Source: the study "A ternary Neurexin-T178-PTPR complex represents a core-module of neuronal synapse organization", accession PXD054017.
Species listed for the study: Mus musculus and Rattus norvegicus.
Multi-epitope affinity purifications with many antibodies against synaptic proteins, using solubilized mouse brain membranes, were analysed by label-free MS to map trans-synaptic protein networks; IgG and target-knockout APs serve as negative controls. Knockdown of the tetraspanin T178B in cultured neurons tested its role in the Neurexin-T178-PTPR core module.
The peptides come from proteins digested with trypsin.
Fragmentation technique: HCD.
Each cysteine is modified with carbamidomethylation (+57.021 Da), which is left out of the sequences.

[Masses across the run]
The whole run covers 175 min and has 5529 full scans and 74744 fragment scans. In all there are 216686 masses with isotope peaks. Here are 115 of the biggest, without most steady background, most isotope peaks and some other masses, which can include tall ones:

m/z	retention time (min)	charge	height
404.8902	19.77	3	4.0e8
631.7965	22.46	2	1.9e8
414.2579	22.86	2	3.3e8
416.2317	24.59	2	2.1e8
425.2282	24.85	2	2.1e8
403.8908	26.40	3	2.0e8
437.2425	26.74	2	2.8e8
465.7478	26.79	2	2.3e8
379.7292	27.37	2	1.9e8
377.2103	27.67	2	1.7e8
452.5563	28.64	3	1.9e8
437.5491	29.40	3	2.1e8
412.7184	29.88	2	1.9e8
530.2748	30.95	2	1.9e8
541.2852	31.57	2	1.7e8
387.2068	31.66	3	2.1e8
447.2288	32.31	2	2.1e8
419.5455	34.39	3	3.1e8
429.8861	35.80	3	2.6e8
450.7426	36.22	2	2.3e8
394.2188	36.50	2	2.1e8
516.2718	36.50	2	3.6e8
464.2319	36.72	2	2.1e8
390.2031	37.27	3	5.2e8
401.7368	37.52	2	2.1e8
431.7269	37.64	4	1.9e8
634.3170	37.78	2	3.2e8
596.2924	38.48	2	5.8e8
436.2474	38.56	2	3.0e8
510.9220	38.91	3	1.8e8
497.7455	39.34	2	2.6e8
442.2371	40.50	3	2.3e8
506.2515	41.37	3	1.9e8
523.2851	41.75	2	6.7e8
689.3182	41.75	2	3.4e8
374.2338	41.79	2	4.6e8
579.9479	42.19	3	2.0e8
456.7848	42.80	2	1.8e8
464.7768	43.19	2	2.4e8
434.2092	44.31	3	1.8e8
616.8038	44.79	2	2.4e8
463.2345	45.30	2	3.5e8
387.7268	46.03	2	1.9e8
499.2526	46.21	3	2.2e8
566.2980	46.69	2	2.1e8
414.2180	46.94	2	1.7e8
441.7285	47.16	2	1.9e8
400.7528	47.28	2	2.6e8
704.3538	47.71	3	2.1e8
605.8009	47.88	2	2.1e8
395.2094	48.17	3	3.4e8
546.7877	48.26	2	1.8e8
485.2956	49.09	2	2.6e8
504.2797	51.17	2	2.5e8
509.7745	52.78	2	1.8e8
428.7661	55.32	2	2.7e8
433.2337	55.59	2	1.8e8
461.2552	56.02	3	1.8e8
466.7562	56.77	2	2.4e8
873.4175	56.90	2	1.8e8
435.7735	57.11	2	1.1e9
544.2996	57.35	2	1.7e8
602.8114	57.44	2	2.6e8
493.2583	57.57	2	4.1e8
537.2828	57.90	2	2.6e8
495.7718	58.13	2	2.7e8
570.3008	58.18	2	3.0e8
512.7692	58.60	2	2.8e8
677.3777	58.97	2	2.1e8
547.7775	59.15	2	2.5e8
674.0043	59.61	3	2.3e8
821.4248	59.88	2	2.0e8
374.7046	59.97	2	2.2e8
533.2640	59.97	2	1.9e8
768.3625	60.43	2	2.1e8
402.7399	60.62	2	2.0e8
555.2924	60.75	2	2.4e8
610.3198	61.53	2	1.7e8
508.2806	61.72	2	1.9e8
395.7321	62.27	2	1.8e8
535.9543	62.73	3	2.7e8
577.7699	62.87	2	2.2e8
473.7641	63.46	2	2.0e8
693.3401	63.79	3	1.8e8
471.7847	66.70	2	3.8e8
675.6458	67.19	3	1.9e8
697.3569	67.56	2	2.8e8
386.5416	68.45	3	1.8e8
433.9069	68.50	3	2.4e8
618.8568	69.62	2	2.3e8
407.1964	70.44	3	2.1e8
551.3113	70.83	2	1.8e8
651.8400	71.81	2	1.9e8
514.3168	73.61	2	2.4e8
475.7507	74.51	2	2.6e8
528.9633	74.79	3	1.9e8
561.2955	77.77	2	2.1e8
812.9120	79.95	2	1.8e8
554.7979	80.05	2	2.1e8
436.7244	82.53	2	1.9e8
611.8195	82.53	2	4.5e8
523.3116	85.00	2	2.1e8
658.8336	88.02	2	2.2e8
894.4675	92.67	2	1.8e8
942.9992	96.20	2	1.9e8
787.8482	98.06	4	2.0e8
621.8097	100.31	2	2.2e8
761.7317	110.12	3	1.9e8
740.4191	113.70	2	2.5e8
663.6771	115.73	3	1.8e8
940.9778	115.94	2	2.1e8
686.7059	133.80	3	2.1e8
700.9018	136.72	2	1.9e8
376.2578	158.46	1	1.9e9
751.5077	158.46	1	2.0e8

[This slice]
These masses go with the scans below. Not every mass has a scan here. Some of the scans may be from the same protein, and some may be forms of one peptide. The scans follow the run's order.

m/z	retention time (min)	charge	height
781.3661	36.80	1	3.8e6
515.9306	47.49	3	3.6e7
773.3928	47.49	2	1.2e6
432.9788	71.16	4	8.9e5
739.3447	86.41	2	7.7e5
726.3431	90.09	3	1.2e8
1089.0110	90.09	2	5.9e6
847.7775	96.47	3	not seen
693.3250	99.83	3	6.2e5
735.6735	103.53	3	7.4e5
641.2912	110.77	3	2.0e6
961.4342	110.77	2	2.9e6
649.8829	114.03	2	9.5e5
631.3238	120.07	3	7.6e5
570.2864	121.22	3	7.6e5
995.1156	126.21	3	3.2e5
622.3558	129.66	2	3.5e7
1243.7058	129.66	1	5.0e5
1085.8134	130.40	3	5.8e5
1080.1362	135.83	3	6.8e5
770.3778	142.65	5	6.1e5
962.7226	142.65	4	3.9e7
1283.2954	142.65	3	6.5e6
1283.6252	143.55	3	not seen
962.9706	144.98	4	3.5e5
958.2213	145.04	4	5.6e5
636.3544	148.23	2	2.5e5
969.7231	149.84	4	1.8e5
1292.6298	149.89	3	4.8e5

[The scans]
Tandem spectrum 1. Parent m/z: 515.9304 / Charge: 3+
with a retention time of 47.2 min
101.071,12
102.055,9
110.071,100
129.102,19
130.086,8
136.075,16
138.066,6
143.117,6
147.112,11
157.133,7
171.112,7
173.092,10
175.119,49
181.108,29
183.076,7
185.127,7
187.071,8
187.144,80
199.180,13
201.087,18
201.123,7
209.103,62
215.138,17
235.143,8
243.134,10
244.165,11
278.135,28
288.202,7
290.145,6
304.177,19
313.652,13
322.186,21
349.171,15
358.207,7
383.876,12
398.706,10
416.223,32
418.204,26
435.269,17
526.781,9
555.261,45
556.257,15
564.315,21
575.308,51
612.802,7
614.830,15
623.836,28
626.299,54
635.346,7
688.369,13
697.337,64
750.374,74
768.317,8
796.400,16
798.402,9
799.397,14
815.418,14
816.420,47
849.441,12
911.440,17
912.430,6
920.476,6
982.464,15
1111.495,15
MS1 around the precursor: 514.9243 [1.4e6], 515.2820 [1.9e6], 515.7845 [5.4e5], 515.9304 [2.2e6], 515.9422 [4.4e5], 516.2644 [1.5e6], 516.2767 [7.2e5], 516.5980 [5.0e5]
Likeliest peptide: HALLEADVAAHQDR (confidence 0.99)
Peaks accounted for: 110.071 imm. H, 750.374 b(7), 697.337 y(6), 209.103 b(2), 626.299 y(5), 175.119 y(1), 555.261 y(4), 416.223 b(8)-H2O(2+), 181.108 a(2), 278.135 y(4)(2+), 418.204 y(3), 564.315 b(5), 322.186 b(3), 304.177 b(3)-H2O, 201.087 EA internal, 215.138 LE-CO internal, 435.269 b(4), 911.440 y(8), 796.400 y(7), 982.464 y(9), 349.171 y(6)(2+), 556.257 y(10)(2+), 1111.495 y(10), 313.652 y(5)(2+), 101.071 imm. Q, 849.441 b(8), 173.092 EA-CO internal, 243.134 LE internal, 398.706 y(7)(2+), 102.055 imm. E, 187.071 AD internal, 185.127 AL internal, 635.346 b(6), 171.112 VA internal, 612.802 y(11)(2+), 183.076 EA-H2O internal, 157.133 AL-CO internal, 912.430 y(8) 13C, 920.476 b(9), 290.145 y(2), 143.117 VA-CO internal

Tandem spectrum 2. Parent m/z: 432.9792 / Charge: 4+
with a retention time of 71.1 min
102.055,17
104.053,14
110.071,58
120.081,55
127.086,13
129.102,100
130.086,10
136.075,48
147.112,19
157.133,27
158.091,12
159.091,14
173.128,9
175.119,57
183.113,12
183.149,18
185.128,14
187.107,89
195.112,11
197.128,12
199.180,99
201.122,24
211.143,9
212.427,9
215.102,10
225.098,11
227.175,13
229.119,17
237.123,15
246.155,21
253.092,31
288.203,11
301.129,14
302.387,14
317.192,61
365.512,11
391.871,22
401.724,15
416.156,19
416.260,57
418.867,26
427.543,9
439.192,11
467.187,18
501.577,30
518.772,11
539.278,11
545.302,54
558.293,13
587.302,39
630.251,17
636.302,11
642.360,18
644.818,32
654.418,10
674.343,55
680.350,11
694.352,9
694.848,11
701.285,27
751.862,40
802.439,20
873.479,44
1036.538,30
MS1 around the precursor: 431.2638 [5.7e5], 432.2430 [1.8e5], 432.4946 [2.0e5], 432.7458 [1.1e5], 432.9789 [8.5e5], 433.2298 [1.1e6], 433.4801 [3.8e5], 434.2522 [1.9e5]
Likeliest peptide: LIDVN[Deamidated]HYAKEEVAAR (confidence 0.98)
Peaks accounted for: 199.180 a(2), 187.107 DV-CO internal, 317.192 y(3), 110.071 imm. H, 416.260 y(4), 175.119 y(1), 674.343 y(6), 545.302 y(5), 136.075 imm. Y, 873.479 y(8), 751.862 y(13)(2+), 587.302 y(10)(2+), 644.818 y(11)(2+), 253.092 N[Deamidated]H internal, 501.577 y(13)(3+), 1036.538 y(9), 201.122 ID-CO internal, 391.871 y(10)(3+), 246.155 y(2), 802.439 y(7), 416.156 N[Deamidated]HY internal, 467.187 DVN[Deamidated]H internal, 229.119 ID internal, 102.055 imm. E, 401.724 y(7)(2+), 301.129 HY internal, 227.175 b(2), 158.091 y(1)-NH3, 539.278 y(14)(3+), 636.302 y(11)-NH3(2+), 225.098 N[Deamidated]H-CO internal, 518.772 y(9)(2+), 694.848 y(12)(2+) 13C, 215.102 DV internal, 694.352 y(12)(2+)

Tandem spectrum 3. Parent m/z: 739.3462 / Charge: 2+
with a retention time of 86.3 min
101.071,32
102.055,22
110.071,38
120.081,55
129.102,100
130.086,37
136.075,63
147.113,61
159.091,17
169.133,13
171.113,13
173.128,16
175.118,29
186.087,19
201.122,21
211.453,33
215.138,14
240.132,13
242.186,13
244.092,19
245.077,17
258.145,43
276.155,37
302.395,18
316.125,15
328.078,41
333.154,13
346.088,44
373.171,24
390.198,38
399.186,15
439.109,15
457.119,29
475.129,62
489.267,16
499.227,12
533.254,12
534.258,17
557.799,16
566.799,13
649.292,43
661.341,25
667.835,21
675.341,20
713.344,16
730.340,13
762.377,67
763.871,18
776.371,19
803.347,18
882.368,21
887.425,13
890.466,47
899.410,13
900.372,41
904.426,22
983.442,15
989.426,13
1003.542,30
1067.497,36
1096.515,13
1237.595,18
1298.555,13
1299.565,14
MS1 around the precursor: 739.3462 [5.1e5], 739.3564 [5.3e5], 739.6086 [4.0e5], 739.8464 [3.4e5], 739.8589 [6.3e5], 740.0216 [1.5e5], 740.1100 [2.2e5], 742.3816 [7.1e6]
Likeliest peptide: [Formyl]-DSDELKSWVNEK (confidence 0.85)
Peaks accounted for: 129.102 y(1)-H2O, 762.377 y(6), 475.129 b(4), 147.113 y(1), 890.466 y(7), 346.088 b(3), 258.145 y(2)-H2O, 328.078 b(3)-H2O, 390.198 y(3), 130.086 y(1)-NH3, 276.155 y(2), 1003.542 y(8), 457.119 b(4)-H2O, 373.171 y(3)-NH3, 102.055 imm. E, 667.835 y(11)(2+), 675.341 y(5), 244.092 NE internal, 803.347 b(7), 245.077 DE internal, 159.091 imm. W, 489.267 y(4), 557.799 y(9)-H2O(2+), 242.186 LK internal, 566.799 y(9)(2+), 989.426 b(8), 730.340 parent-H2O(2+)

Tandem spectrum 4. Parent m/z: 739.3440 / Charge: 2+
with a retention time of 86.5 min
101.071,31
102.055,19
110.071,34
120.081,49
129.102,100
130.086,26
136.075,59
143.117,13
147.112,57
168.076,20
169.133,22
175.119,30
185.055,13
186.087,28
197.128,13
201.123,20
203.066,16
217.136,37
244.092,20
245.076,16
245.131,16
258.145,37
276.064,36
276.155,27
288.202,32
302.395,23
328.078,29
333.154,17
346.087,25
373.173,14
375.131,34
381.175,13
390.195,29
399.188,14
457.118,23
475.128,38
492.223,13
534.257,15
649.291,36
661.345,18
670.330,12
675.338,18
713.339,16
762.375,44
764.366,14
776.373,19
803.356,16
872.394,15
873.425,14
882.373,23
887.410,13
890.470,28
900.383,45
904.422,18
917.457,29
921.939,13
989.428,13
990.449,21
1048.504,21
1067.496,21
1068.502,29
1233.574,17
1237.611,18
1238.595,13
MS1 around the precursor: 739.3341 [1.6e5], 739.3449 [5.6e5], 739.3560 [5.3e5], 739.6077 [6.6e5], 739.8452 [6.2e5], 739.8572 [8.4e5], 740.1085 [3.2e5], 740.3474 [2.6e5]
Same precursor as scan 3 and at about the same time. Shared peaks include that scan's b(4), b(8), y(1), y(2), y(3), y(5), y(6) and y(7).
Likeliest peptide: [Formyl]-DSDELKSWVNEK (confidence 0.50) or DS[Formyl]DELKSWVNEK (confidence 0.10)
The peaks do not settle the modification site.
Fragments explained for the leading candidate: 129.102 y(1)-H2O, 147.112 y(1), 762.375 y(6), 475.128 b(4), 258.145 y(2)-H2O, 328.078 b(3)-H2O, 390.195 y(3), 890.470 y(7), 276.155 y(2), 130.086 y(1)-NH3, 346.087 b(3), 457.118 b(4)-H2O, 102.055 imm. E, 675.338 y(5), 203.066 a(2), 373.173 y(3)-NH3, 989.428 b(8)

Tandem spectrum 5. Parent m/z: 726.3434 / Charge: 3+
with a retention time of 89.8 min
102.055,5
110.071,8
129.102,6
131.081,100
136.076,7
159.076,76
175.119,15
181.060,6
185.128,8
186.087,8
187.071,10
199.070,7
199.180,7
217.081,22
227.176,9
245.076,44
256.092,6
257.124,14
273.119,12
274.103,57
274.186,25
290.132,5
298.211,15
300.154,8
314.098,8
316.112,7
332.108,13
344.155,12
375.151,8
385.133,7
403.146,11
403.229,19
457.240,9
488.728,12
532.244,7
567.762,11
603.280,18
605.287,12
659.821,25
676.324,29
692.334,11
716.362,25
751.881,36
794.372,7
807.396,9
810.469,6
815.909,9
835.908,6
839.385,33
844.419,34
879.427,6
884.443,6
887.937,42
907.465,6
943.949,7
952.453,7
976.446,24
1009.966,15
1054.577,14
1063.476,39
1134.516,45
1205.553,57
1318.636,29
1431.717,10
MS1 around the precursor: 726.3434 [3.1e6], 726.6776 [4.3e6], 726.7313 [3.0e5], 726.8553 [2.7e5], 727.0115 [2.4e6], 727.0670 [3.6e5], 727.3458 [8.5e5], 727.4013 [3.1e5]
Likeliest peptide: SADESGQALLAASHYASDEVR (confidence 0.99)
Peaks accounted for: 131.081 a(2), 159.076 b(2), 274.103 b(3), 1205.553 y(11), 1134.516 y(10), 245.076 DE internal, 887.937 y(17)(2+), 1063.476 y(9), 751.881 y(14)(2+), 844.419 y(16)(2+), 839.385 y(7), 1318.636 y(12), 676.324 y(6), 659.821 y(12)(2+), 274.186 y(2), 716.362 y(13)(2+), 976.446 y(8), 217.081 ES internal, 403.229 y(3), 603.280 y(11)(2+), 298.211 ALL internal, 175.119 y(1), 1009.966 y(19)(2+), 257.124 GQA internal, 332.108 DES internal, 344.155 SGQA internal, 273.119 SGQ internal, 605.287 y(5), 488.728 y(8)(2+), 403.146 b(4), 567.762 y(10)(2+), 187.071 AD internal, 1431.717 y(13), 227.176 LL internal, 807.396 y(15)-NH3(2+), 815.909 y(15)(2+), 314.098 DES-H2O internal, 186.087 GQ internal, 110.071 imm. H, 375.151 a(4), 185.128 AL internal, 199.070 ES-H2O internal, 532.244 y(9)(2+), 385.133 b(4)-H2O, 943.949 y(18)-NH3(2+), 316.112 ADE internal, 199.180 LL-CO internal, 136.076 imm. Y, 835.908 y(16)-NH3(2+), 879.427 y(17)-NH3(2+), 256.092 b(3)-H2O, 102.055 imm. E

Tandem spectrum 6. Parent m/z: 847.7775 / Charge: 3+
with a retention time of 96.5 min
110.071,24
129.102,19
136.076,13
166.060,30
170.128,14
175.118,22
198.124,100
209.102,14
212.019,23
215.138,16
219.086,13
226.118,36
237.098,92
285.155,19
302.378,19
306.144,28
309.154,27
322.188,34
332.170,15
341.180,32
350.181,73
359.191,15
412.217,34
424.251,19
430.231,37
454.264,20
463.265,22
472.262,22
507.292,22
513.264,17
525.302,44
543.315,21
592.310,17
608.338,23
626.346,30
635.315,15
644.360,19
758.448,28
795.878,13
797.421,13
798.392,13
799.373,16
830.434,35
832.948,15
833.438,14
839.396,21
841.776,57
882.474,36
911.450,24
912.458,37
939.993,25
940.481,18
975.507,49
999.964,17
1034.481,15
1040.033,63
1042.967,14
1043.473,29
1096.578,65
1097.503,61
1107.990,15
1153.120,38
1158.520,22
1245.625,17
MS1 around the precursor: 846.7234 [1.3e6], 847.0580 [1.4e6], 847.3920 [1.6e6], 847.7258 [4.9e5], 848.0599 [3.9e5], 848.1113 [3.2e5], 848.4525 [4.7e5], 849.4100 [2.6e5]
Likeliest peptide: [Formyl]-HALLEADVAAHQDRIDGITIQAR (confidence 0.85)
Peaks accounted for: 237.098 b(2), 350.181 b(3), 1096.578 y(20)(2+), 1040.033 y(19)(2+), 841.776 parent-H2O(3+), 975.507 y(18)(2+), 1153.120 y(21)(2+), 882.474 y(16)(2+), 322.188 a(3), 166.060 b(1), 758.448 y(7), 939.993 y(17)(2+), 110.071 imm. H, 175.118 y(1), 463.265 b(4), 940.481 y(17)(2+) 13C, 592.310 b(5), 215.138 IT internal, 332.170 b(6)(2+), 832.948 y(15)(2+), 833.438 y(15)(2+) 13C, 209.102 a(2), 219.086 b(2)-H2O, 797.421 y(14)(2+)

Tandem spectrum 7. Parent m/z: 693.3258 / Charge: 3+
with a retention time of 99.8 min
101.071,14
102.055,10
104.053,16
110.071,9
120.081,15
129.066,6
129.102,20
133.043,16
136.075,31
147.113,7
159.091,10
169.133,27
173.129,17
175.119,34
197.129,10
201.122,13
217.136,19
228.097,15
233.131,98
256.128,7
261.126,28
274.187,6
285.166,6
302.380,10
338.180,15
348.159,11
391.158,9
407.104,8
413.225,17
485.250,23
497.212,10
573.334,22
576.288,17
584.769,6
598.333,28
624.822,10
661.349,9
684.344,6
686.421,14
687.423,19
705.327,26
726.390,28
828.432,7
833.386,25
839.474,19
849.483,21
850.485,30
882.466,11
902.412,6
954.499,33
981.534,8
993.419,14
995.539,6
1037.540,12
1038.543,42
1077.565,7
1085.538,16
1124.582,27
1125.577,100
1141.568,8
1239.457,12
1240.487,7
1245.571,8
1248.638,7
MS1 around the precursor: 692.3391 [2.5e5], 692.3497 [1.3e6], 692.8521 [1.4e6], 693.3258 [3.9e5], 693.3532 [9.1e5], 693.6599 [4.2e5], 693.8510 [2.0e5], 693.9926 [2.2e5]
Likeliest peptide: RQQYEQCMDLQLFYR (confidence 0.99)
Peaks accounted for: 175.119 y(1), 954.499 y(7), 136.075 imm. Y, 726.390 y(5), 598.333 y(4), 705.327 b(5), 833.386 b(6), 485.250 y(3), 839.474 y(6), 413.225 b(3), 576.288 b(4), 133.043 imm. C(cam), 104.053 imm. M, 1085.538 y(8), 338.180 y(2), 120.081 imm. F, 101.071 imm. Q, 993.419 b(7), 102.055 imm. E, 497.212 b(7)(2+), 407.104 CMD internal, 1245.571 y(9), 285.166 b(2)
Probable co-eluting peptide: M[Oxidation]ISGMYLGEIVR, charge 2, m/z 692.85; its peaks: 261.126 b(2), 274.187 y(2), 348.159 b(3), 573.334 y(5), 686.421 y(6), 849.483 y(7), 1037.540 y(9), 1124.582 y(10)

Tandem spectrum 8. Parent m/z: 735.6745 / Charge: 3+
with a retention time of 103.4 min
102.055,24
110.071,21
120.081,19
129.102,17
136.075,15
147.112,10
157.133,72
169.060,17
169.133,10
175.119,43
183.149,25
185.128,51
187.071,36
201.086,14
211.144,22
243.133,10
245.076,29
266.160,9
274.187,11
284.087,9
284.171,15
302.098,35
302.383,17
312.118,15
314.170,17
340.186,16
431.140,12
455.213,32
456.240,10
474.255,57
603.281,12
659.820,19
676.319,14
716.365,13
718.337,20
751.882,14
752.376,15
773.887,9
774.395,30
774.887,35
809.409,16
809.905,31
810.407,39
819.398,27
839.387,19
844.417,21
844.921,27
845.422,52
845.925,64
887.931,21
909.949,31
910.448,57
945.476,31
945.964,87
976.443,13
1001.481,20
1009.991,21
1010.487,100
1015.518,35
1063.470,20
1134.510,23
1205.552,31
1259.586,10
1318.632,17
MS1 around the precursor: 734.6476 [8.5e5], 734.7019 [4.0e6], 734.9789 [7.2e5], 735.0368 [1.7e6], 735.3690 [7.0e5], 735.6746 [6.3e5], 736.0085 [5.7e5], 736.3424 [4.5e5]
Against scan 5, this peptide measures about 27.99 Da heavier. The peaks in common include scan 5's y(11), y(11)(2+), y(12), y(12)(2+), y(13)(2+), y(14)(2+), y(16)(2+) and y(17)(2+). Shifted by that mass: scan 5's b(2) to 187.071, b(3) to 302.098, b(4) to 431.140.
Likeliest peptide: [Formyl]-SADESGQALLAASHYASDEVR (confidence 0.75) or S[Formyl]ADESGQALLAASHYASDEVR (confidence 0.15)
The peaks do not settle the modification site.
Fragments explained for the leading candidate: 845.925 y(16)(2+) 13C3, 845.422 y(16)(2+) 13C2, 175.119 y(1), 187.071 b(2), 302.098 b(3), 1205.552 y(11), 844.921 y(16)(2+) 13C, 102.055 imm. E, 1134.510 y(10), 844.417 y(16)(2+), 110.071 imm. H, 887.931 y(17)(2+), 1063.470 y(9), 839.387 y(7), 659.820 y(12)(2+), 169.060 b(2)-H2O, 1318.632 y(12), 752.376 y(14)(2+) 13C, 136.075 imm. Y, 751.882 y(14)(2+), 676.319 y(6), 976.443 y(8), 716.365 y(13)(2+), 431.140 b(4), 603.281 y(11)(2+), 274.187 y(2), 284.087 b(3)-H2O

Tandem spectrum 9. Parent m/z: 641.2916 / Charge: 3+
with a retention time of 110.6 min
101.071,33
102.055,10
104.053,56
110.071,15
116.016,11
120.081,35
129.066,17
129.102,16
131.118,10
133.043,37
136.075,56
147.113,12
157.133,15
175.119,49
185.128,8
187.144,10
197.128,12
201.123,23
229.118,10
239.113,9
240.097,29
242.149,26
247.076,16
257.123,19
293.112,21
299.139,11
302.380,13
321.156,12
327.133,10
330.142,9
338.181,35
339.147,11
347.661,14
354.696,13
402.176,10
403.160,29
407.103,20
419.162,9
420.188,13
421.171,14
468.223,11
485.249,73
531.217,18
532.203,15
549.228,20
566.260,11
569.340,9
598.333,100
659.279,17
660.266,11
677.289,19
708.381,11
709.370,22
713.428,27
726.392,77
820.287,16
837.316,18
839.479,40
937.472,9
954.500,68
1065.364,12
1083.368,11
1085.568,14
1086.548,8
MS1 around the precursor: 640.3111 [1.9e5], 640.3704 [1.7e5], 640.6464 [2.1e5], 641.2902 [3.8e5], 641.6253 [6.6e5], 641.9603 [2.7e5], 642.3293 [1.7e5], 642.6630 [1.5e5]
Relative to scan 7, this peptide measures about 156.10 Da lighter. Shared peaks include scan 7's y(1), y(2), y(3), y(4), y(5), y(6) and y(7). Moved by the same mass: scan 7's b(3) to 257.123 (b(2) here), b(4) to 420.188 (b(3) here), b(5) to 549.228 (b(4) here), b(6) to 677.289 (b(5) here), b(7) to 837.316 (b(6) here).
Likeliest peptide: QQYEQCMDLQLFYR (confidence 0.99)
Peaks accounted for: 598.333 y(4), 726.392 y(5), 485.249 y(3), 954.500 y(7), 136.075 imm. Y, 104.053 imm. M, 175.119 y(1), 839.479 y(6), 133.043 imm. C(cam), 120.081 imm. F, 338.181 y(2), 101.071 a(1), 240.097 b(2)-NH3, 403.160 b(3)-NH3, 242.149 LQ internal, 201.123 DL-CO internal, 709.370 y(5)-NH3, 293.112 YE internal, 549.228 b(4), 407.103 CMD internal, 677.289 b(5), 257.123 b(2), 531.217 b(4)-H2O, 837.316 b(6), 659.279 b(5)-H2O, 820.287 b(6)-NH3, 247.076 MD internal, 532.203 b(4)-NH3, 421.171 QYE internal, 420.188 b(3), 1065.364 b(8)-H2O, 321.156 y(2)-NH3, 660.266 b(5)-NH3, 468.223 y(3)-NH3, 102.055 imm. E, 229.118 DL internal, 402.176 b(3)-H2O, 239.113 b(2)-H2O, 937.472 y(7)-NH3

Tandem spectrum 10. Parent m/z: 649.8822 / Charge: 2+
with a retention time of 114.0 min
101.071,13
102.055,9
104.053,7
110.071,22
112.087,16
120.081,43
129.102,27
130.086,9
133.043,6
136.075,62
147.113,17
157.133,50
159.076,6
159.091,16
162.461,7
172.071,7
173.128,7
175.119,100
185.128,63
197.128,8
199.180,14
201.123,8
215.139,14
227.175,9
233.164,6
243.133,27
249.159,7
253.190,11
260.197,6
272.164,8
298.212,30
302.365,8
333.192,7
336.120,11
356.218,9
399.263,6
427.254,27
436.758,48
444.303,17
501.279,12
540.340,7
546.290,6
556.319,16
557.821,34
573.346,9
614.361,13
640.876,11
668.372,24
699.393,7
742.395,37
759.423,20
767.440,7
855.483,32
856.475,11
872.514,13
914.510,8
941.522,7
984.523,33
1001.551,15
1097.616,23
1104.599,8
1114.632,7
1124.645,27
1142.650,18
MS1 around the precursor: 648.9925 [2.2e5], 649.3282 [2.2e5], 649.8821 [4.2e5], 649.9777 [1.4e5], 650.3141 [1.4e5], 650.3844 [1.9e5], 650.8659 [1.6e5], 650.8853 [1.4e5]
Likeliest peptide: ALLELWELRR (confidence 0.99)
Peaks accounted for: 175.119 y(1), 185.128 b(2), 157.133 a(2), 436.758 y(6)(2+), 742.395 y(5)-NH3, 557.821 y(8)(2+), 984.523 y(7)-NH3, 298.212 b(3), 427.254 b(4), 243.133 LE internal, 1124.645 b(9), 1097.616 y(8)-NH3, 759.423 y(5), 444.303 y(3), 112.087 imm. R-NH3, 159.091 imm. W, 556.319 y(4)-NH3, 1001.551 y(7), 215.139 LE-CO internal, 199.180 LL-CO internal, 614.361 y(9)(2+), 872.514 y(6), 501.279 y(7)(2+), 640.876 parent-H2O(2+), 356.218 LLE internal, 227.175 LL internal, 102.055 imm. E, 573.346 y(4), 1114.632 y(8), 540.340 b(5), 399.263 a(4)

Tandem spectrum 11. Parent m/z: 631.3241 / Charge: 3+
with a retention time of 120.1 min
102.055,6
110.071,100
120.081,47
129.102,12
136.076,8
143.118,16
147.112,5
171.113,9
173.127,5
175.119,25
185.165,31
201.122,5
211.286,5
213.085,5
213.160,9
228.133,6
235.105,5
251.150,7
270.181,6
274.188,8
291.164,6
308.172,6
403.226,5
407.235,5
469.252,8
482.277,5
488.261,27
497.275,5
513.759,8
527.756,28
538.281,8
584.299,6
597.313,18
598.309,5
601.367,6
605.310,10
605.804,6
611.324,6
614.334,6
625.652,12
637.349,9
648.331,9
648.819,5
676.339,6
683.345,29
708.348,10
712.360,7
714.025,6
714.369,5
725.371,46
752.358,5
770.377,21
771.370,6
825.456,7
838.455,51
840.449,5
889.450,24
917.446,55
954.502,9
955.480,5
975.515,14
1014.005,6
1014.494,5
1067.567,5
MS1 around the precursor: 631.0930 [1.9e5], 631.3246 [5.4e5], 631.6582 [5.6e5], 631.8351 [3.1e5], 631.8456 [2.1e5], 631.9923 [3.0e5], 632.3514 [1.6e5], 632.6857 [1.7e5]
Likeliest peptide: not identified

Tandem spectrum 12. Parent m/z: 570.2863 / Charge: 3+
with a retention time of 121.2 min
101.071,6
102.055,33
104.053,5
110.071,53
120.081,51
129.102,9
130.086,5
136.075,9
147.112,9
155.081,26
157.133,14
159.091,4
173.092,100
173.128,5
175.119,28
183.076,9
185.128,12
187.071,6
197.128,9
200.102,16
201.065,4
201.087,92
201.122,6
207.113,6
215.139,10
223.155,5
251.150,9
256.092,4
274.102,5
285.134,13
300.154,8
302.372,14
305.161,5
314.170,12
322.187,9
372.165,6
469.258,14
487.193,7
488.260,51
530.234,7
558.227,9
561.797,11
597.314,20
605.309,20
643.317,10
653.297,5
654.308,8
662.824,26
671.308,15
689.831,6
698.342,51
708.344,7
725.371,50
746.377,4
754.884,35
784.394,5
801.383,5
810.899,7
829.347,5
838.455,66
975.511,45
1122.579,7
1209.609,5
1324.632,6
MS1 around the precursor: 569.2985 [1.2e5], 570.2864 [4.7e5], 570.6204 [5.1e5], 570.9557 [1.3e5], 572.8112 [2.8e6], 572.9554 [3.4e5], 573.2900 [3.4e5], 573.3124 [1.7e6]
Likeliest peptide: AQ[Deamidated]LADSFHLQQFFR (confidence 0.40)
Peaks accounted for: 173.092 a(2), 201.087 b(2), 838.455 y(6), 110.071 imm. H, 488.260 y(7)(2+), 120.081 imm. F, 698.342 y(11)(2+), 725.371 y(5), 975.511 y(7), 754.884 y(12)(2+), 175.119 y(1), 662.824 y(10)(2+), 605.309 y(9)(2+), 597.314 y(4), 157.133 LA-CO internal, 469.258 y(3), 285.134 FH internal, 314.170 b(3), 185.128 LA internal, 561.797 y(8)(2+), 322.187 y(2), 183.076 b(2)-H2O, 251.150 HL internal, 300.154 LAD internal, 654.308 y(10)-NH3(2+), 810.899 y(13)-NH3(2+), 1122.579 y(8), 487.193 DSFH internal, 708.344 y(5)-NH3, 372.165 SFH internal, 689.831 y(11)-NH3(2+), 1324.632 y(10), 101.071 imm. Q, 187.071 AD internal, 274.102 ADS internal, 223.155 HL-CO internal, 1209.609 y(9), 305.161 y(2)-NH3, 746.377 y(12)-NH3(2+), 256.092 ADS-H2O internal

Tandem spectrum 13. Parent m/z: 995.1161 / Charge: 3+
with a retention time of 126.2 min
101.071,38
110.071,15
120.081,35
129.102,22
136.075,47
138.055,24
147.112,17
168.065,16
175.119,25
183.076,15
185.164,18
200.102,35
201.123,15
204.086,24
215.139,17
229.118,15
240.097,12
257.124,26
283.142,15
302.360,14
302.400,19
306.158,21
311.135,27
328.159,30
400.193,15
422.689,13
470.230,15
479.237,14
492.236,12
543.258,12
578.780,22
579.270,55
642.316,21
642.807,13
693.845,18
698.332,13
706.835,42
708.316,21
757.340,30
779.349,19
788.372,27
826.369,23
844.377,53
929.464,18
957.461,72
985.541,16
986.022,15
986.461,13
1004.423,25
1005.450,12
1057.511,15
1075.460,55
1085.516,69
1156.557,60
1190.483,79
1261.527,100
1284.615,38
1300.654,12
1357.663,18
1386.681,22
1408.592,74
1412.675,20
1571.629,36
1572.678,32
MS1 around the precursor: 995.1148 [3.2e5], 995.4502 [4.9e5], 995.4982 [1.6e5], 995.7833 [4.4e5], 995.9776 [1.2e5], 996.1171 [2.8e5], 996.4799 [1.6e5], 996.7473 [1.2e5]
Likeliest peptide: RQDLEDSLQAQQYFADANE[Dehydrated]AESWMR (confidence 0.85)
Peaks accounted for: 1261.527 y(11), 1190.483 y(10), 1408.592 y(12), 957.461 b(8), 1085.516 b(9), 1156.557 b(10), 1075.460 y(9), 579.270 y(4), 844.377 b(7), 136.075 imm. Y, 706.835 b(12)(2+), 1284.615 b(11), 101.071 imm. Q, 120.081 imm. F, 200.102 QA internal, 328.159 QAQ internal, 757.340 b(6), 311.135 YF internal, 788.372 b(13)(2+), 257.124 QQ internal, 1004.423 y(8), 175.119 y(1), 826.369 b(7)-H2O, 578.780 b(10)(2+), 306.158 y(2), 642.316 b(5), 708.316 y(5), 1412.675 b(12), 779.349 y(6), 929.464 a(8), 470.230 b(8)-H2O(2+), 283.142 YF-CO internal, 1057.511 a(9), 229.118 DL internal, 183.076 E[Dehydrated]A internal, 400.193 b(3), 201.123 SL internal, 479.237 b(8)(2+), 642.807 b(11)(2+), 422.689 b(7)(2+), 698.332 b(12)-NH3(2+), 492.236 y(3), 543.258 b(9)(2+)

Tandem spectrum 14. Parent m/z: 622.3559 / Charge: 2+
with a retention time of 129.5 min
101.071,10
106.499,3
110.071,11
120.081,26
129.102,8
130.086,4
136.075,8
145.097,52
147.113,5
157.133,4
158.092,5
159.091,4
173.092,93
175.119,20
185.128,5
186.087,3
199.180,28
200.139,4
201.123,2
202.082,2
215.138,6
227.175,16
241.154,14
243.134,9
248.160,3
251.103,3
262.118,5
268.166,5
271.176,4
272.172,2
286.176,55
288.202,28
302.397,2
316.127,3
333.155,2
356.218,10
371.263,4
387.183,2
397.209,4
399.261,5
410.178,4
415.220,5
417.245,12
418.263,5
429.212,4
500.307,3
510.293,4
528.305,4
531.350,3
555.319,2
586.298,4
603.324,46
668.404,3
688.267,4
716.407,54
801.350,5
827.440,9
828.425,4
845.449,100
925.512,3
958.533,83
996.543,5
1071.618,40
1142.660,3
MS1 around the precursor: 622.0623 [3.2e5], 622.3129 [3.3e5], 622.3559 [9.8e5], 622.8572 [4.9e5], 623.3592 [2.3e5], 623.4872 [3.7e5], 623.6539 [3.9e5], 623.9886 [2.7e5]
Likeliest peptide: TALLELWELR (confidence 0.99)
Peaks accounted for: 845.449 y(6), 173.092 b(2), 958.533 y(7), 286.176 b(3), 716.407 y(5), 145.097 a(2), 603.324 y(4), 1071.618 y(8), 199.180 LL-CO internal, 288.202 y(2), 175.119 y(1), 227.175 LL internal, 417.245 y(3), 356.218 LLE internal, 243.134 LE internal, 215.138 LE-CO internal, 268.166 b(3)-H2O, 158.092 y(1)-NH3, 399.261 b(4), 185.128 AL internal, 159.091 imm. W, 828.425 y(6)-NH3, 528.305 b(5), 157.133 AL-CO internal, 271.176 y(2)-NH3, 586.298 y(4)-NH3, 429.212 ELW internal, 510.293 b(5)-H2O, 371.263 a(4), 316.127 WE internal, 1142.660 y(9), 500.307 a(5)

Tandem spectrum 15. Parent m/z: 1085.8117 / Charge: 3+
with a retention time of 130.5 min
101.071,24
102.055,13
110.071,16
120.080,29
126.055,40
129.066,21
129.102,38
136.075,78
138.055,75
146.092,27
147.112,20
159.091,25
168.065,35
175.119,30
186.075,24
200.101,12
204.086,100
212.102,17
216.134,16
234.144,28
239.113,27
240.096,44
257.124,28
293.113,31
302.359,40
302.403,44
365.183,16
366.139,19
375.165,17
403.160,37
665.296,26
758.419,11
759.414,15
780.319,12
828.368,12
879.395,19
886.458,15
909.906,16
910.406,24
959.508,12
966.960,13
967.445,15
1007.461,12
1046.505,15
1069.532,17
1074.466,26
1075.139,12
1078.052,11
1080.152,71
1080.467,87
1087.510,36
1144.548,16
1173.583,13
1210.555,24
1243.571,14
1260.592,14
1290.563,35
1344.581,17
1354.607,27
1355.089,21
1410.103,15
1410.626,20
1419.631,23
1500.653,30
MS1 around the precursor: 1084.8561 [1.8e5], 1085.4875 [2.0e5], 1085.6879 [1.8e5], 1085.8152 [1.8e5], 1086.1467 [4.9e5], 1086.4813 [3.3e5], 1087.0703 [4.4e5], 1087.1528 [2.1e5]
Likeliest peptide: QQYEQCMDLQLFYRDTEQVDNWMSK (confidence 0.90)
Peaks accounted for: 136.075 imm. Y, 240.096 b(2)-NH3, 129.102 y(1)-H2O, 403.160 b(3)-NH3, 120.080 imm. F, 257.124 b(2), 234.144 y(2), 239.113 b(2)-H2O, 665.296 y(5), 159.091 imm. W, 101.071 a(1), 910.406 y(14)(2+) 13C, 147.112 y(1), 1410.626 y(22)-NH3(2+) 13C, 879.395 y(7), 1344.581 b(21)-NH3(2+), 1144.548 y(18)(2+), 365.183 y(3), 216.134 y(2)-H2O, 909.906 y(14)(2+), 1410.103 y(22)-NH3(2+), 102.055 imm. E, 1007.461 y(8)

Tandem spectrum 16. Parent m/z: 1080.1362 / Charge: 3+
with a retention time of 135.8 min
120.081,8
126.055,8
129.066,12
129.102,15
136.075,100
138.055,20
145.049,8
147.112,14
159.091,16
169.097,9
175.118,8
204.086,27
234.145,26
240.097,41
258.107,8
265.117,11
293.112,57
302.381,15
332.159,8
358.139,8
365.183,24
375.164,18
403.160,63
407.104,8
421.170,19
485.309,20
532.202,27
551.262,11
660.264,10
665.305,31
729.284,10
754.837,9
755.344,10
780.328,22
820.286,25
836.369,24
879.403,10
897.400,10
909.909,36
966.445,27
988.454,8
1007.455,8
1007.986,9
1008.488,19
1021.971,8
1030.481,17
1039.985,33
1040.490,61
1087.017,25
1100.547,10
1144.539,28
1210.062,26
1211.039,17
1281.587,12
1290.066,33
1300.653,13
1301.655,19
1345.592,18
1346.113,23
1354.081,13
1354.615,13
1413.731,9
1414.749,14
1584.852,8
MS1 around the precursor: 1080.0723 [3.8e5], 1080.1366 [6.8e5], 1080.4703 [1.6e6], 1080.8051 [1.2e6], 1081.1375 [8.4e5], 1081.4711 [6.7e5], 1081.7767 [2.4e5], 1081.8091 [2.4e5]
Against scan 15, this peptide measures about 17.03 Da lighter. The peaks in common include scan 15's y(1), y(2), y(3), y(5), y(7), y(8), y(14)(2+) and y(18)(2+). Shifted by that mass: scan 15's b(2) to 240.097.
Likeliest peptide: [Gln->pyro-Glu]-QQYEQCMDLQLFYRDTEQVDNWMSK (confidence 0.99)
Peaks accounted for: 136.075 imm. Y, 403.160 b(3), 293.112 YE internal, 240.097 b(2), 909.909 y(14)(2+), 1290.066 y(20)(2+), 665.305 y(5), 1144.539 y(18)(2+), 532.202 b(4), 966.445 y(15)(2+), 1210.062 y(19)(2+), 234.145 y(2), 820.286 b(6), 1087.017 y(17)(2+), 365.183 y(3), 836.369 y(13)(2+), 1346.113 y(21)-NH3(2+) 13C, 780.328 y(6), 421.170 QYE internal, 375.164 a(3), 1345.592 y(21)-NH3(2+), 1030.481 y(16)(2+), 159.091 imm. W, 129.102 y(1)-H2O, 147.112 y(1), 1354.081 y(21)(2+), 551.262 y(4), 265.117 YE-CO internal, 879.403 y(7), 755.344 y(12)(2+) 13C, 660.264 b(5), 754.837 y(12)(2+), 1007.455 y(8), 120.081 imm. F, 407.104 CMD internal, 1021.971 y(16)-NH3(2+), 258.107 EQ internal
Probable co-eluting peptide: MITSAAGIISLLDEEEPQLK, charge 2, m/z 1079.57; its peaks: 485.309 y(4), 1100.547 y(9), 1300.653 y(11), 1413.731 y(12)

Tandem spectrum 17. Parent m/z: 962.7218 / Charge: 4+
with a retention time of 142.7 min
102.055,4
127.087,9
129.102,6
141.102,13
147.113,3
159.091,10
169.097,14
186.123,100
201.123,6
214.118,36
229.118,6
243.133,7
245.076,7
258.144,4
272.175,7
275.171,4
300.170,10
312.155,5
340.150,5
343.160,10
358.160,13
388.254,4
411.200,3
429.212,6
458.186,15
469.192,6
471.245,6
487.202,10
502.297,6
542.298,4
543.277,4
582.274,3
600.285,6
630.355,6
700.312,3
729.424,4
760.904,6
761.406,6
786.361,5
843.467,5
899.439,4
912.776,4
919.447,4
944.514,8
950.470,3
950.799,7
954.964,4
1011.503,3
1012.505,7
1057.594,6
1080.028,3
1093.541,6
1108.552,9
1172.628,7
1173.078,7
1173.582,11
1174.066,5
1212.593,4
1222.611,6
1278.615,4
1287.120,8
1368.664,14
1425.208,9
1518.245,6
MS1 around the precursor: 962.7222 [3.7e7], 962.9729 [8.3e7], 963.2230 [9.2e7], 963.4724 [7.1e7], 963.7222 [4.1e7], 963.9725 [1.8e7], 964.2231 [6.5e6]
Likeliest peptide: NVEDIELWLYEVEGHLASDDYGKDLTNVQNLQK (confidence 0.99)
Peaks accounted for: 186.123 a(2), 214.118 b(2), 458.186 b(4), 1368.664 y(24)(2+), 358.160 EDI internal, 1173.582 y(21)(2+) 13C, 159.091 imm. W, 343.160 b(3), 487.202 EDIE internal, 300.170 LW internal, 1108.552 y(20)(2+), 1425.208 y(25)(2+), 1287.120 y(23)(2+), 944.514 y(8), 245.076 ED internal, 1172.628 y(10), 243.133 IE internal, 1012.505 y(26)(3+), 1173.078 y(21)(2+), 272.175 LW-CO internal, 950.799 y(25)(3+) 13C, 630.355 y(5), 1222.611 y(22)(2+), 761.406 y(13)(2+) 13C, 502.297 y(4), 471.245 DIEL internal, 229.118 VE internal, 1057.594 y(9), 201.123 VE-CO internal, 1518.245 y(26)(2+), 129.102 y(1)-H2O, 429.212 ELW internal, 760.904 y(13)(2+), 843.467 y(7), 340.150 EDI-H2O internal, 1174.066 y(21)(2+) 13C2, 275.171 y(2), 912.776 y(24)(3+), 954.964 y(17)(2+), 1278.615 y(23)-NH3(2+), 919.447 y(16)(2+), 258.144 y(2)-NH3, 388.254 y(3), 542.298 IELW internal, 102.055 imm. E, 729.424 y(6), 700.312 b(6), 950.470 y(25)(3+), 1080.028 y(19)(2+), 1011.503 y(18)(2+), 411.200 ELW-H2O internal, 147.113 y(1)

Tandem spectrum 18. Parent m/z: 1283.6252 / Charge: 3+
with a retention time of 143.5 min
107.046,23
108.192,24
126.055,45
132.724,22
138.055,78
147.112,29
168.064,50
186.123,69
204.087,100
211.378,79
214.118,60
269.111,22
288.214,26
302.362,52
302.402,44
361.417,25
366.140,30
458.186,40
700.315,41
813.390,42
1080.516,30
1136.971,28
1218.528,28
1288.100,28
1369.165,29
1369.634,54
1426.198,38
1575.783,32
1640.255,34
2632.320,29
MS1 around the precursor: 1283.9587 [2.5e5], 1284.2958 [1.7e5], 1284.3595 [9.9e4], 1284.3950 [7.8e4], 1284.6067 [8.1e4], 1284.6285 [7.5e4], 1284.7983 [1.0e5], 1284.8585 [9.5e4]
Likeliest peptide: NVEDIELWLYEVEGHLASDDYGKDLTN[Deamidated]VQNLQK (confidence 0.20) or NVEDIELWLYEVEGHLASDDYGKDLTNVQN[Deamidated]LQK (confidence 0.15) or NVEDIELWLYEVEGHLASDDYGKDLTNVQNLQ[Deamidated]K (confidence 0.10) or NVEDIELWLYEVEGHLASDDYGKDLTNVQ[Deamidated]NLQK (confidence 0.10)
The peaks do not settle the modification site.
Fragments explained for the leading candidate: 186.123 a(2), 214.118 b(2), 813.390 b(7), 700.315 b(6), 458.186 b(4), 1080.516 y(19)(2+), 147.112 y(1), 1369.165 y(24)(2+)

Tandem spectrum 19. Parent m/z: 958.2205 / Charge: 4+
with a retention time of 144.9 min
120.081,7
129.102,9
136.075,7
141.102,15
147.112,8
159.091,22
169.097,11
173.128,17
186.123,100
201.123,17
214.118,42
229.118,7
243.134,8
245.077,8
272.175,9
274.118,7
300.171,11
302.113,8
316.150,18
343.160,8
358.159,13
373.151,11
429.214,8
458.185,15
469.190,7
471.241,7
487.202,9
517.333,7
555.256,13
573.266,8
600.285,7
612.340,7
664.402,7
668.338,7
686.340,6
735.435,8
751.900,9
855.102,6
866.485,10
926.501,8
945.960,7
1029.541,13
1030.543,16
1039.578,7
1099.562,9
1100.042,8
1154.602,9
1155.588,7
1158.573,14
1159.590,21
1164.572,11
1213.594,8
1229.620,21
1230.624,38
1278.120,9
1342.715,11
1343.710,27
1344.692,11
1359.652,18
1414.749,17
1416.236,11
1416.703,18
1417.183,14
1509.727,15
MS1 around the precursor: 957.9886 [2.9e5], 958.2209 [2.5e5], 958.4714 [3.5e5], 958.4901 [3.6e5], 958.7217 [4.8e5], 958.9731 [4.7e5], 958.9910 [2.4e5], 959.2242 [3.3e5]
Likeliest peptide: NVEDIELWLYEVEGHLASDDYGKDLT[Dehydrated]NVQNLQK (confidence 0.30)
Peaks accounted for: 186.123 a(2), 214.118 b(2), 159.091 imm. W, 1359.652 y(24)(2+), 458.185 b(4), 358.159 EDI internal, 751.900 y(13)(2+), 487.202 EDIE internal, 1278.120 y(23)(2+), 1154.602 y(10), 129.102 y(1)-H2O, 926.501 y(8), 1213.594 y(22)(2+), 429.214 ELW internal, 147.112 y(1), 343.160 b(3), 1039.578 y(9), 1155.588 y(10) 13C, 945.960 y(17)(2+), 136.075 imm. Y, 471.241 DIEL internal

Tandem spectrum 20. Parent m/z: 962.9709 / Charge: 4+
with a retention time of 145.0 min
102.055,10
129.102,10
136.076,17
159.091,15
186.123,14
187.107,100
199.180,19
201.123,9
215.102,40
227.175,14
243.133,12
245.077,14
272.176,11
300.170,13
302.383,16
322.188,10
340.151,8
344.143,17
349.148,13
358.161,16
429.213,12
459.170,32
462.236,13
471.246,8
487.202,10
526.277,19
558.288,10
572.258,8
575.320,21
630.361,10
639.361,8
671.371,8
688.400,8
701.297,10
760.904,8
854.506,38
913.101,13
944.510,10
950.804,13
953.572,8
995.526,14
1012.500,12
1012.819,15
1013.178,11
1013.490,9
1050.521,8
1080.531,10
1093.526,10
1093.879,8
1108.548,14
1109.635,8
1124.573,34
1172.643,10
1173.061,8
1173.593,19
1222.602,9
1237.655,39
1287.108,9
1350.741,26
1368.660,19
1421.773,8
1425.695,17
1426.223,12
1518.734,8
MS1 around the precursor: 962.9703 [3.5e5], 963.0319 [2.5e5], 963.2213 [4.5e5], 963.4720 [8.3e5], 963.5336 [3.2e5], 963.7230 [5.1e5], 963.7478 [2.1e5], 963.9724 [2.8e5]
Relative to scan 17, this peptide measures about 1.00 Da heavier. Recurring here: scan 17's y(10), y(13)(2+), y(20)(2+), y(21)(2+), y(22)(2+), y(23)(2+), y(24)(2+) and y(26)(3+). Shifted by that mass: scan 17's b(6) to 701.297.
Likeliest peptide: N[Deamidated]VEDIELWLYEVEGHLASDDYGKDLTNVQNLQK (confidence 0.85)
Peaks accounted for: 187.107 a(2), 215.102 b(2), 459.170 b(4), 1368.660 y(24)(2+), 136.076 imm. Y, 344.143 b(3), 358.161 EDI internal, 159.091 imm. W, 1012.819 y(26)(3+) 13C, 1108.548 y(20)(2+), 243.133 y(4)-NH3(2+), 429.213 ELW internal, 1012.500 y(26)(3+), 322.188 HLA internal, 630.361 y(5), 1172.643 y(10), 944.510 y(8), 102.055 imm. E, 129.102 y(1)-H2O, 701.297 b(6), 487.202 EDIE internal, 1222.602 y(22)(2+), 1287.108 y(23)(2+), 572.258 b(5), 1173.061 y(21)(2+), 760.904 y(13)(2+), 340.151 EDI-H2O internal, 471.246 DIEL internal

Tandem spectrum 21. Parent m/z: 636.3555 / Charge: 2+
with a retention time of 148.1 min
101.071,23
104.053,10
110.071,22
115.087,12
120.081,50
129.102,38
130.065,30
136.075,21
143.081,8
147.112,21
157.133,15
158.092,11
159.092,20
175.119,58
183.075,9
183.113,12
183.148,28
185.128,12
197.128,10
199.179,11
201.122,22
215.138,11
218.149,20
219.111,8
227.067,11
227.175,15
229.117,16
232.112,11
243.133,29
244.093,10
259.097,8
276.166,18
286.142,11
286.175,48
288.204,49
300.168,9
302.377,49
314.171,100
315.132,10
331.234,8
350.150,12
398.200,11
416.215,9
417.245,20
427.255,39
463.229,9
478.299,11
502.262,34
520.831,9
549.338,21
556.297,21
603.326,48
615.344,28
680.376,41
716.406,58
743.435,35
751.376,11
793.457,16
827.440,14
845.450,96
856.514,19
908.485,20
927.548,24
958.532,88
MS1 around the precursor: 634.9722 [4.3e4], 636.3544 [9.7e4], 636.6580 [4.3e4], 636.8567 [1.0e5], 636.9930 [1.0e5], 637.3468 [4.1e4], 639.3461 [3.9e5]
Relative to scan 14, the neutral mass is about 28.00 Da heavier. Shared peaks include scan 14's y(1), y(2), y(3), y(4), y(5), y(6) and y(7). Moved by the same mass: scan 14's b(3) to 314.171, b(4) to 427.255, b(5) to 556.297.
Likeliest peptide: [Formyl]-TALLELWELR (confidence 0.90)
Peaks accounted for: 314.171 b(3), 845.450 y(6), 958.532 y(7), 716.406 y(5), 175.119 y(1), 288.204 y(2), 603.326 y(4), 286.175 a(3), 427.255 b(4), 243.133 LE internal, 556.297 b(5), 159.092 imm. W, 417.245 y(3), 227.175 LL internal, 157.133 AL-CO internal, 827.440 y(6)-H2O, 185.128 AL internal, 215.138 LE-CO internal, 199.179 LL-CO internal, 158.092 y(1)-NH3, 183.075 b(2)-H2O, 300.168 LW internal

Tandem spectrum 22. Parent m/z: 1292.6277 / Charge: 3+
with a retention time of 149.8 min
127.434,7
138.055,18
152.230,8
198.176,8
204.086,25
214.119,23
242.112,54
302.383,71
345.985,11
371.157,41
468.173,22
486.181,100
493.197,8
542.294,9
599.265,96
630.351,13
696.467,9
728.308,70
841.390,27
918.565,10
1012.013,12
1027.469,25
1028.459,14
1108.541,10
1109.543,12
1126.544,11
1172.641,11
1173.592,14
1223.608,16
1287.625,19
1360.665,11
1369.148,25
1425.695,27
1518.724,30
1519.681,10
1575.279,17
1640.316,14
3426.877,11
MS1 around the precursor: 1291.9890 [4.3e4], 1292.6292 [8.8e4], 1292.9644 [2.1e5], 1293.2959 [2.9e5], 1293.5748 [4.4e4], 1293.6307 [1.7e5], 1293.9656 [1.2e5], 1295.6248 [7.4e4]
Likeliest peptide: [Formyl]-NVEDIELWLYEVEGHLASDDYGKDLTNVQNLQK (confidence 0.40)
Peaks accounted for: 486.181 b(4), 599.265 b(5), 728.308 b(6), 242.112 b(2), 371.157 b(3), 841.390 b(7), 1027.469 b(8), 214.119 a(2), 468.173 b(4)-H2O, 1028.459 b(8) 13C, 630.351 y(5), 1108.541 y(20)(2+), 542.294 IELW internal

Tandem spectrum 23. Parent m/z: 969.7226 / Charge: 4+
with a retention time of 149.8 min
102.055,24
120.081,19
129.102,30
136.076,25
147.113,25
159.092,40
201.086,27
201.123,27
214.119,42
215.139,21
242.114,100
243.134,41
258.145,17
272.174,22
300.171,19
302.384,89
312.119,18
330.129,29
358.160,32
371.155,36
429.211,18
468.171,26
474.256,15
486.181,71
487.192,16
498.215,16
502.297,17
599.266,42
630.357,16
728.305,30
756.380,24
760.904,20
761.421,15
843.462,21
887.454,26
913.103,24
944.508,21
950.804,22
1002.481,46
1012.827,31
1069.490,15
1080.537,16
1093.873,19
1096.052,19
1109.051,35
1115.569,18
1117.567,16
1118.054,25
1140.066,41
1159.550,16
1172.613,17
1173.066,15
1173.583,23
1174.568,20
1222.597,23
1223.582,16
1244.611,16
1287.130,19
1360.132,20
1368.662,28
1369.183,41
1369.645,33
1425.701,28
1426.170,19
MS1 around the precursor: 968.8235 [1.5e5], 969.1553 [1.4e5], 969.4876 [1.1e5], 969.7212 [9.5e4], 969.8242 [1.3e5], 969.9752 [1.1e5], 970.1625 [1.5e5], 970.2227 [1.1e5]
Relative to scan 17, the neutral mass is about 28.00 Da heavier. The peaks in common include scan 17's y(7), y(8), y(10), y(13)(2+), y(21)(2+), y(22)(2+), y(23)(2+) and y(24)(2+). Shifted by that mass: that scan's b(2) to 242.114, b(3) to 371.155, b(4) to 486.181, b(6) to 728.305.
Likeliest peptide: [Formyl]-NVEDIELWLYEVEGHLASDDYGKDLTNVQNLQK (confidence 0.85)
Peaks accounted for: 242.114 b(2), 486.181 b(4), 599.266 b(5), 214.119 a(2), 243.134 y(4)-NH3(2+), 1369.183 y(24)(2+) 13C, 159.092 imm. W, 371.155 b(3), 358.160 EDI internal, 129.102 y(1)-H2O, 728.305 b(6), 1368.662 y(24)(2+), 468.171 b(4)-H2O, 136.076 imm. Y, 147.113 y(1), 102.055 imm. E, 1222.597 y(22)(2+), 1173.583 y(21)(2+) 13C, 272.174 LW-CO internal, 944.508 y(8), 215.139 LT internal, 843.462 y(7), 1360.132 y(24)-NH3(2+), 760.904 y(13)(2+), 300.171 LW internal, 1287.130 y(23)(2+), 429.211 ELW internal, 258.145 y(2)-NH3, 502.297 y(4), 1172.613 y(10), 487.192 b(4) 13C, 630.357 y(5), 1173.066 y(21)(2+)

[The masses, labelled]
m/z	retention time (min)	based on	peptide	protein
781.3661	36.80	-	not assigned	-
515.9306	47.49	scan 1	HALLEADVAAHQDR	Sptan1
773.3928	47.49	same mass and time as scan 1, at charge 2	HALLEADVAAHQDR	Sptan1
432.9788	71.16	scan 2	LIDVN[Deamidated]HYAKEEVAAR	Sptan1
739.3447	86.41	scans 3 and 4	[Formyl]-DSDELKSWVNEK	Sptan1
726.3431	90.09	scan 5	SADESGQALLAASHYASDEVR	Sptan1
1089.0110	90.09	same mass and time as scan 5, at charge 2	SADESGQALLAASHYASDEVR	Sptan1
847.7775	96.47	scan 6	[Formyl]-HALLEADVAAHQDRIDGITIQAR	Sptan1
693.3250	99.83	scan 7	RQQYEQCMDLQLFYR	Sptan1
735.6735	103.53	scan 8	[Formyl]-SADESGQALLAASHYASDEVR (site uncertain)	Sptan1
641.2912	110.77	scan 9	QQYEQCMDLQLFYR	Sptan1
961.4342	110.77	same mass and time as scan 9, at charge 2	QQYEQCMDLQLFYR	Sptan1
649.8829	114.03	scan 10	ALLELWELRR	Sptan1
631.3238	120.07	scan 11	not assigned	-
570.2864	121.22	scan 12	AQ[Deamidated]LADSFHLQQFFR (only a guess)	Sptan1, if the peptide is right
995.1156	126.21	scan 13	RQDLEDSLQAQQYFADANE[Dehydrated]AESWMR	Sptan1
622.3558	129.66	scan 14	TALLELWELR	Sptan1
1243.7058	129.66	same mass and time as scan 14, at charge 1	TALLELWELR	Sptan1
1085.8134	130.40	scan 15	QQYEQCMDLQLFYRDTEQVDNWMSK	Sptan1
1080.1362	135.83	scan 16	[Gln->pyro-Glu]-QQYEQCMDLQLFYRDTEQVDNWMSK	Sptan1
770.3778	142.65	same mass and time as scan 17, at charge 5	NVEDIELWLYEVEGHLASDDYGKDLTNVQNLQK	Sptan1
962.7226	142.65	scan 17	NVEDIELWLYEVEGHLASDDYGKDLTNVQNLQK	Sptan1
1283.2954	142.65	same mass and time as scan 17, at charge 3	NVEDIELWLYEVEGHLASDDYGKDLTNVQNLQK	Sptan1
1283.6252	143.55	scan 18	NVEDIELWLYEVEGHLASDDYGKDLTN[Deamidated]VQNLQK (only a guess)	Sptan1, if the peptide is right
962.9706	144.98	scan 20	N[Deamidated]VEDIELWLYEVEGHLASDDYGKDLTNVQNLQK	Sptan1
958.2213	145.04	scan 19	NVEDIELWLYEVEGHLASDDYGKDLT[Dehydrated]NVQNLQK (only a guess)	Sptan1, if the peptide is right
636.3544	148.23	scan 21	[Formyl]-TALLELWELR	Sptan1
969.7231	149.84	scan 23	[Formyl]-NVEDIELWLYEVEGHLASDDYGKDLTNVQNLQK	Sptan1
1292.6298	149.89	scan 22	[Formyl]-NVEDIELWLYEVEGHLASDDYGKDLTNVQNLQK (only a guess)	Sptan1, if the peptide is right

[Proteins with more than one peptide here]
- Scans 1, 2, 3, 5, 6, 7, 8, 9, 10, 13, 14, 15, 16, 17, 20, 21 and 23: 12 peptides of Spectrin alpha chain, non-erythrocytic 1 (Sptan1, P16546). These scans cover residues 419-439, 450-485, 581-592, 638-652, 686-718, 720-742 and 883-907 of its 2472 residues. Scans 4, 12, 18, 19 and 22 may belong here too.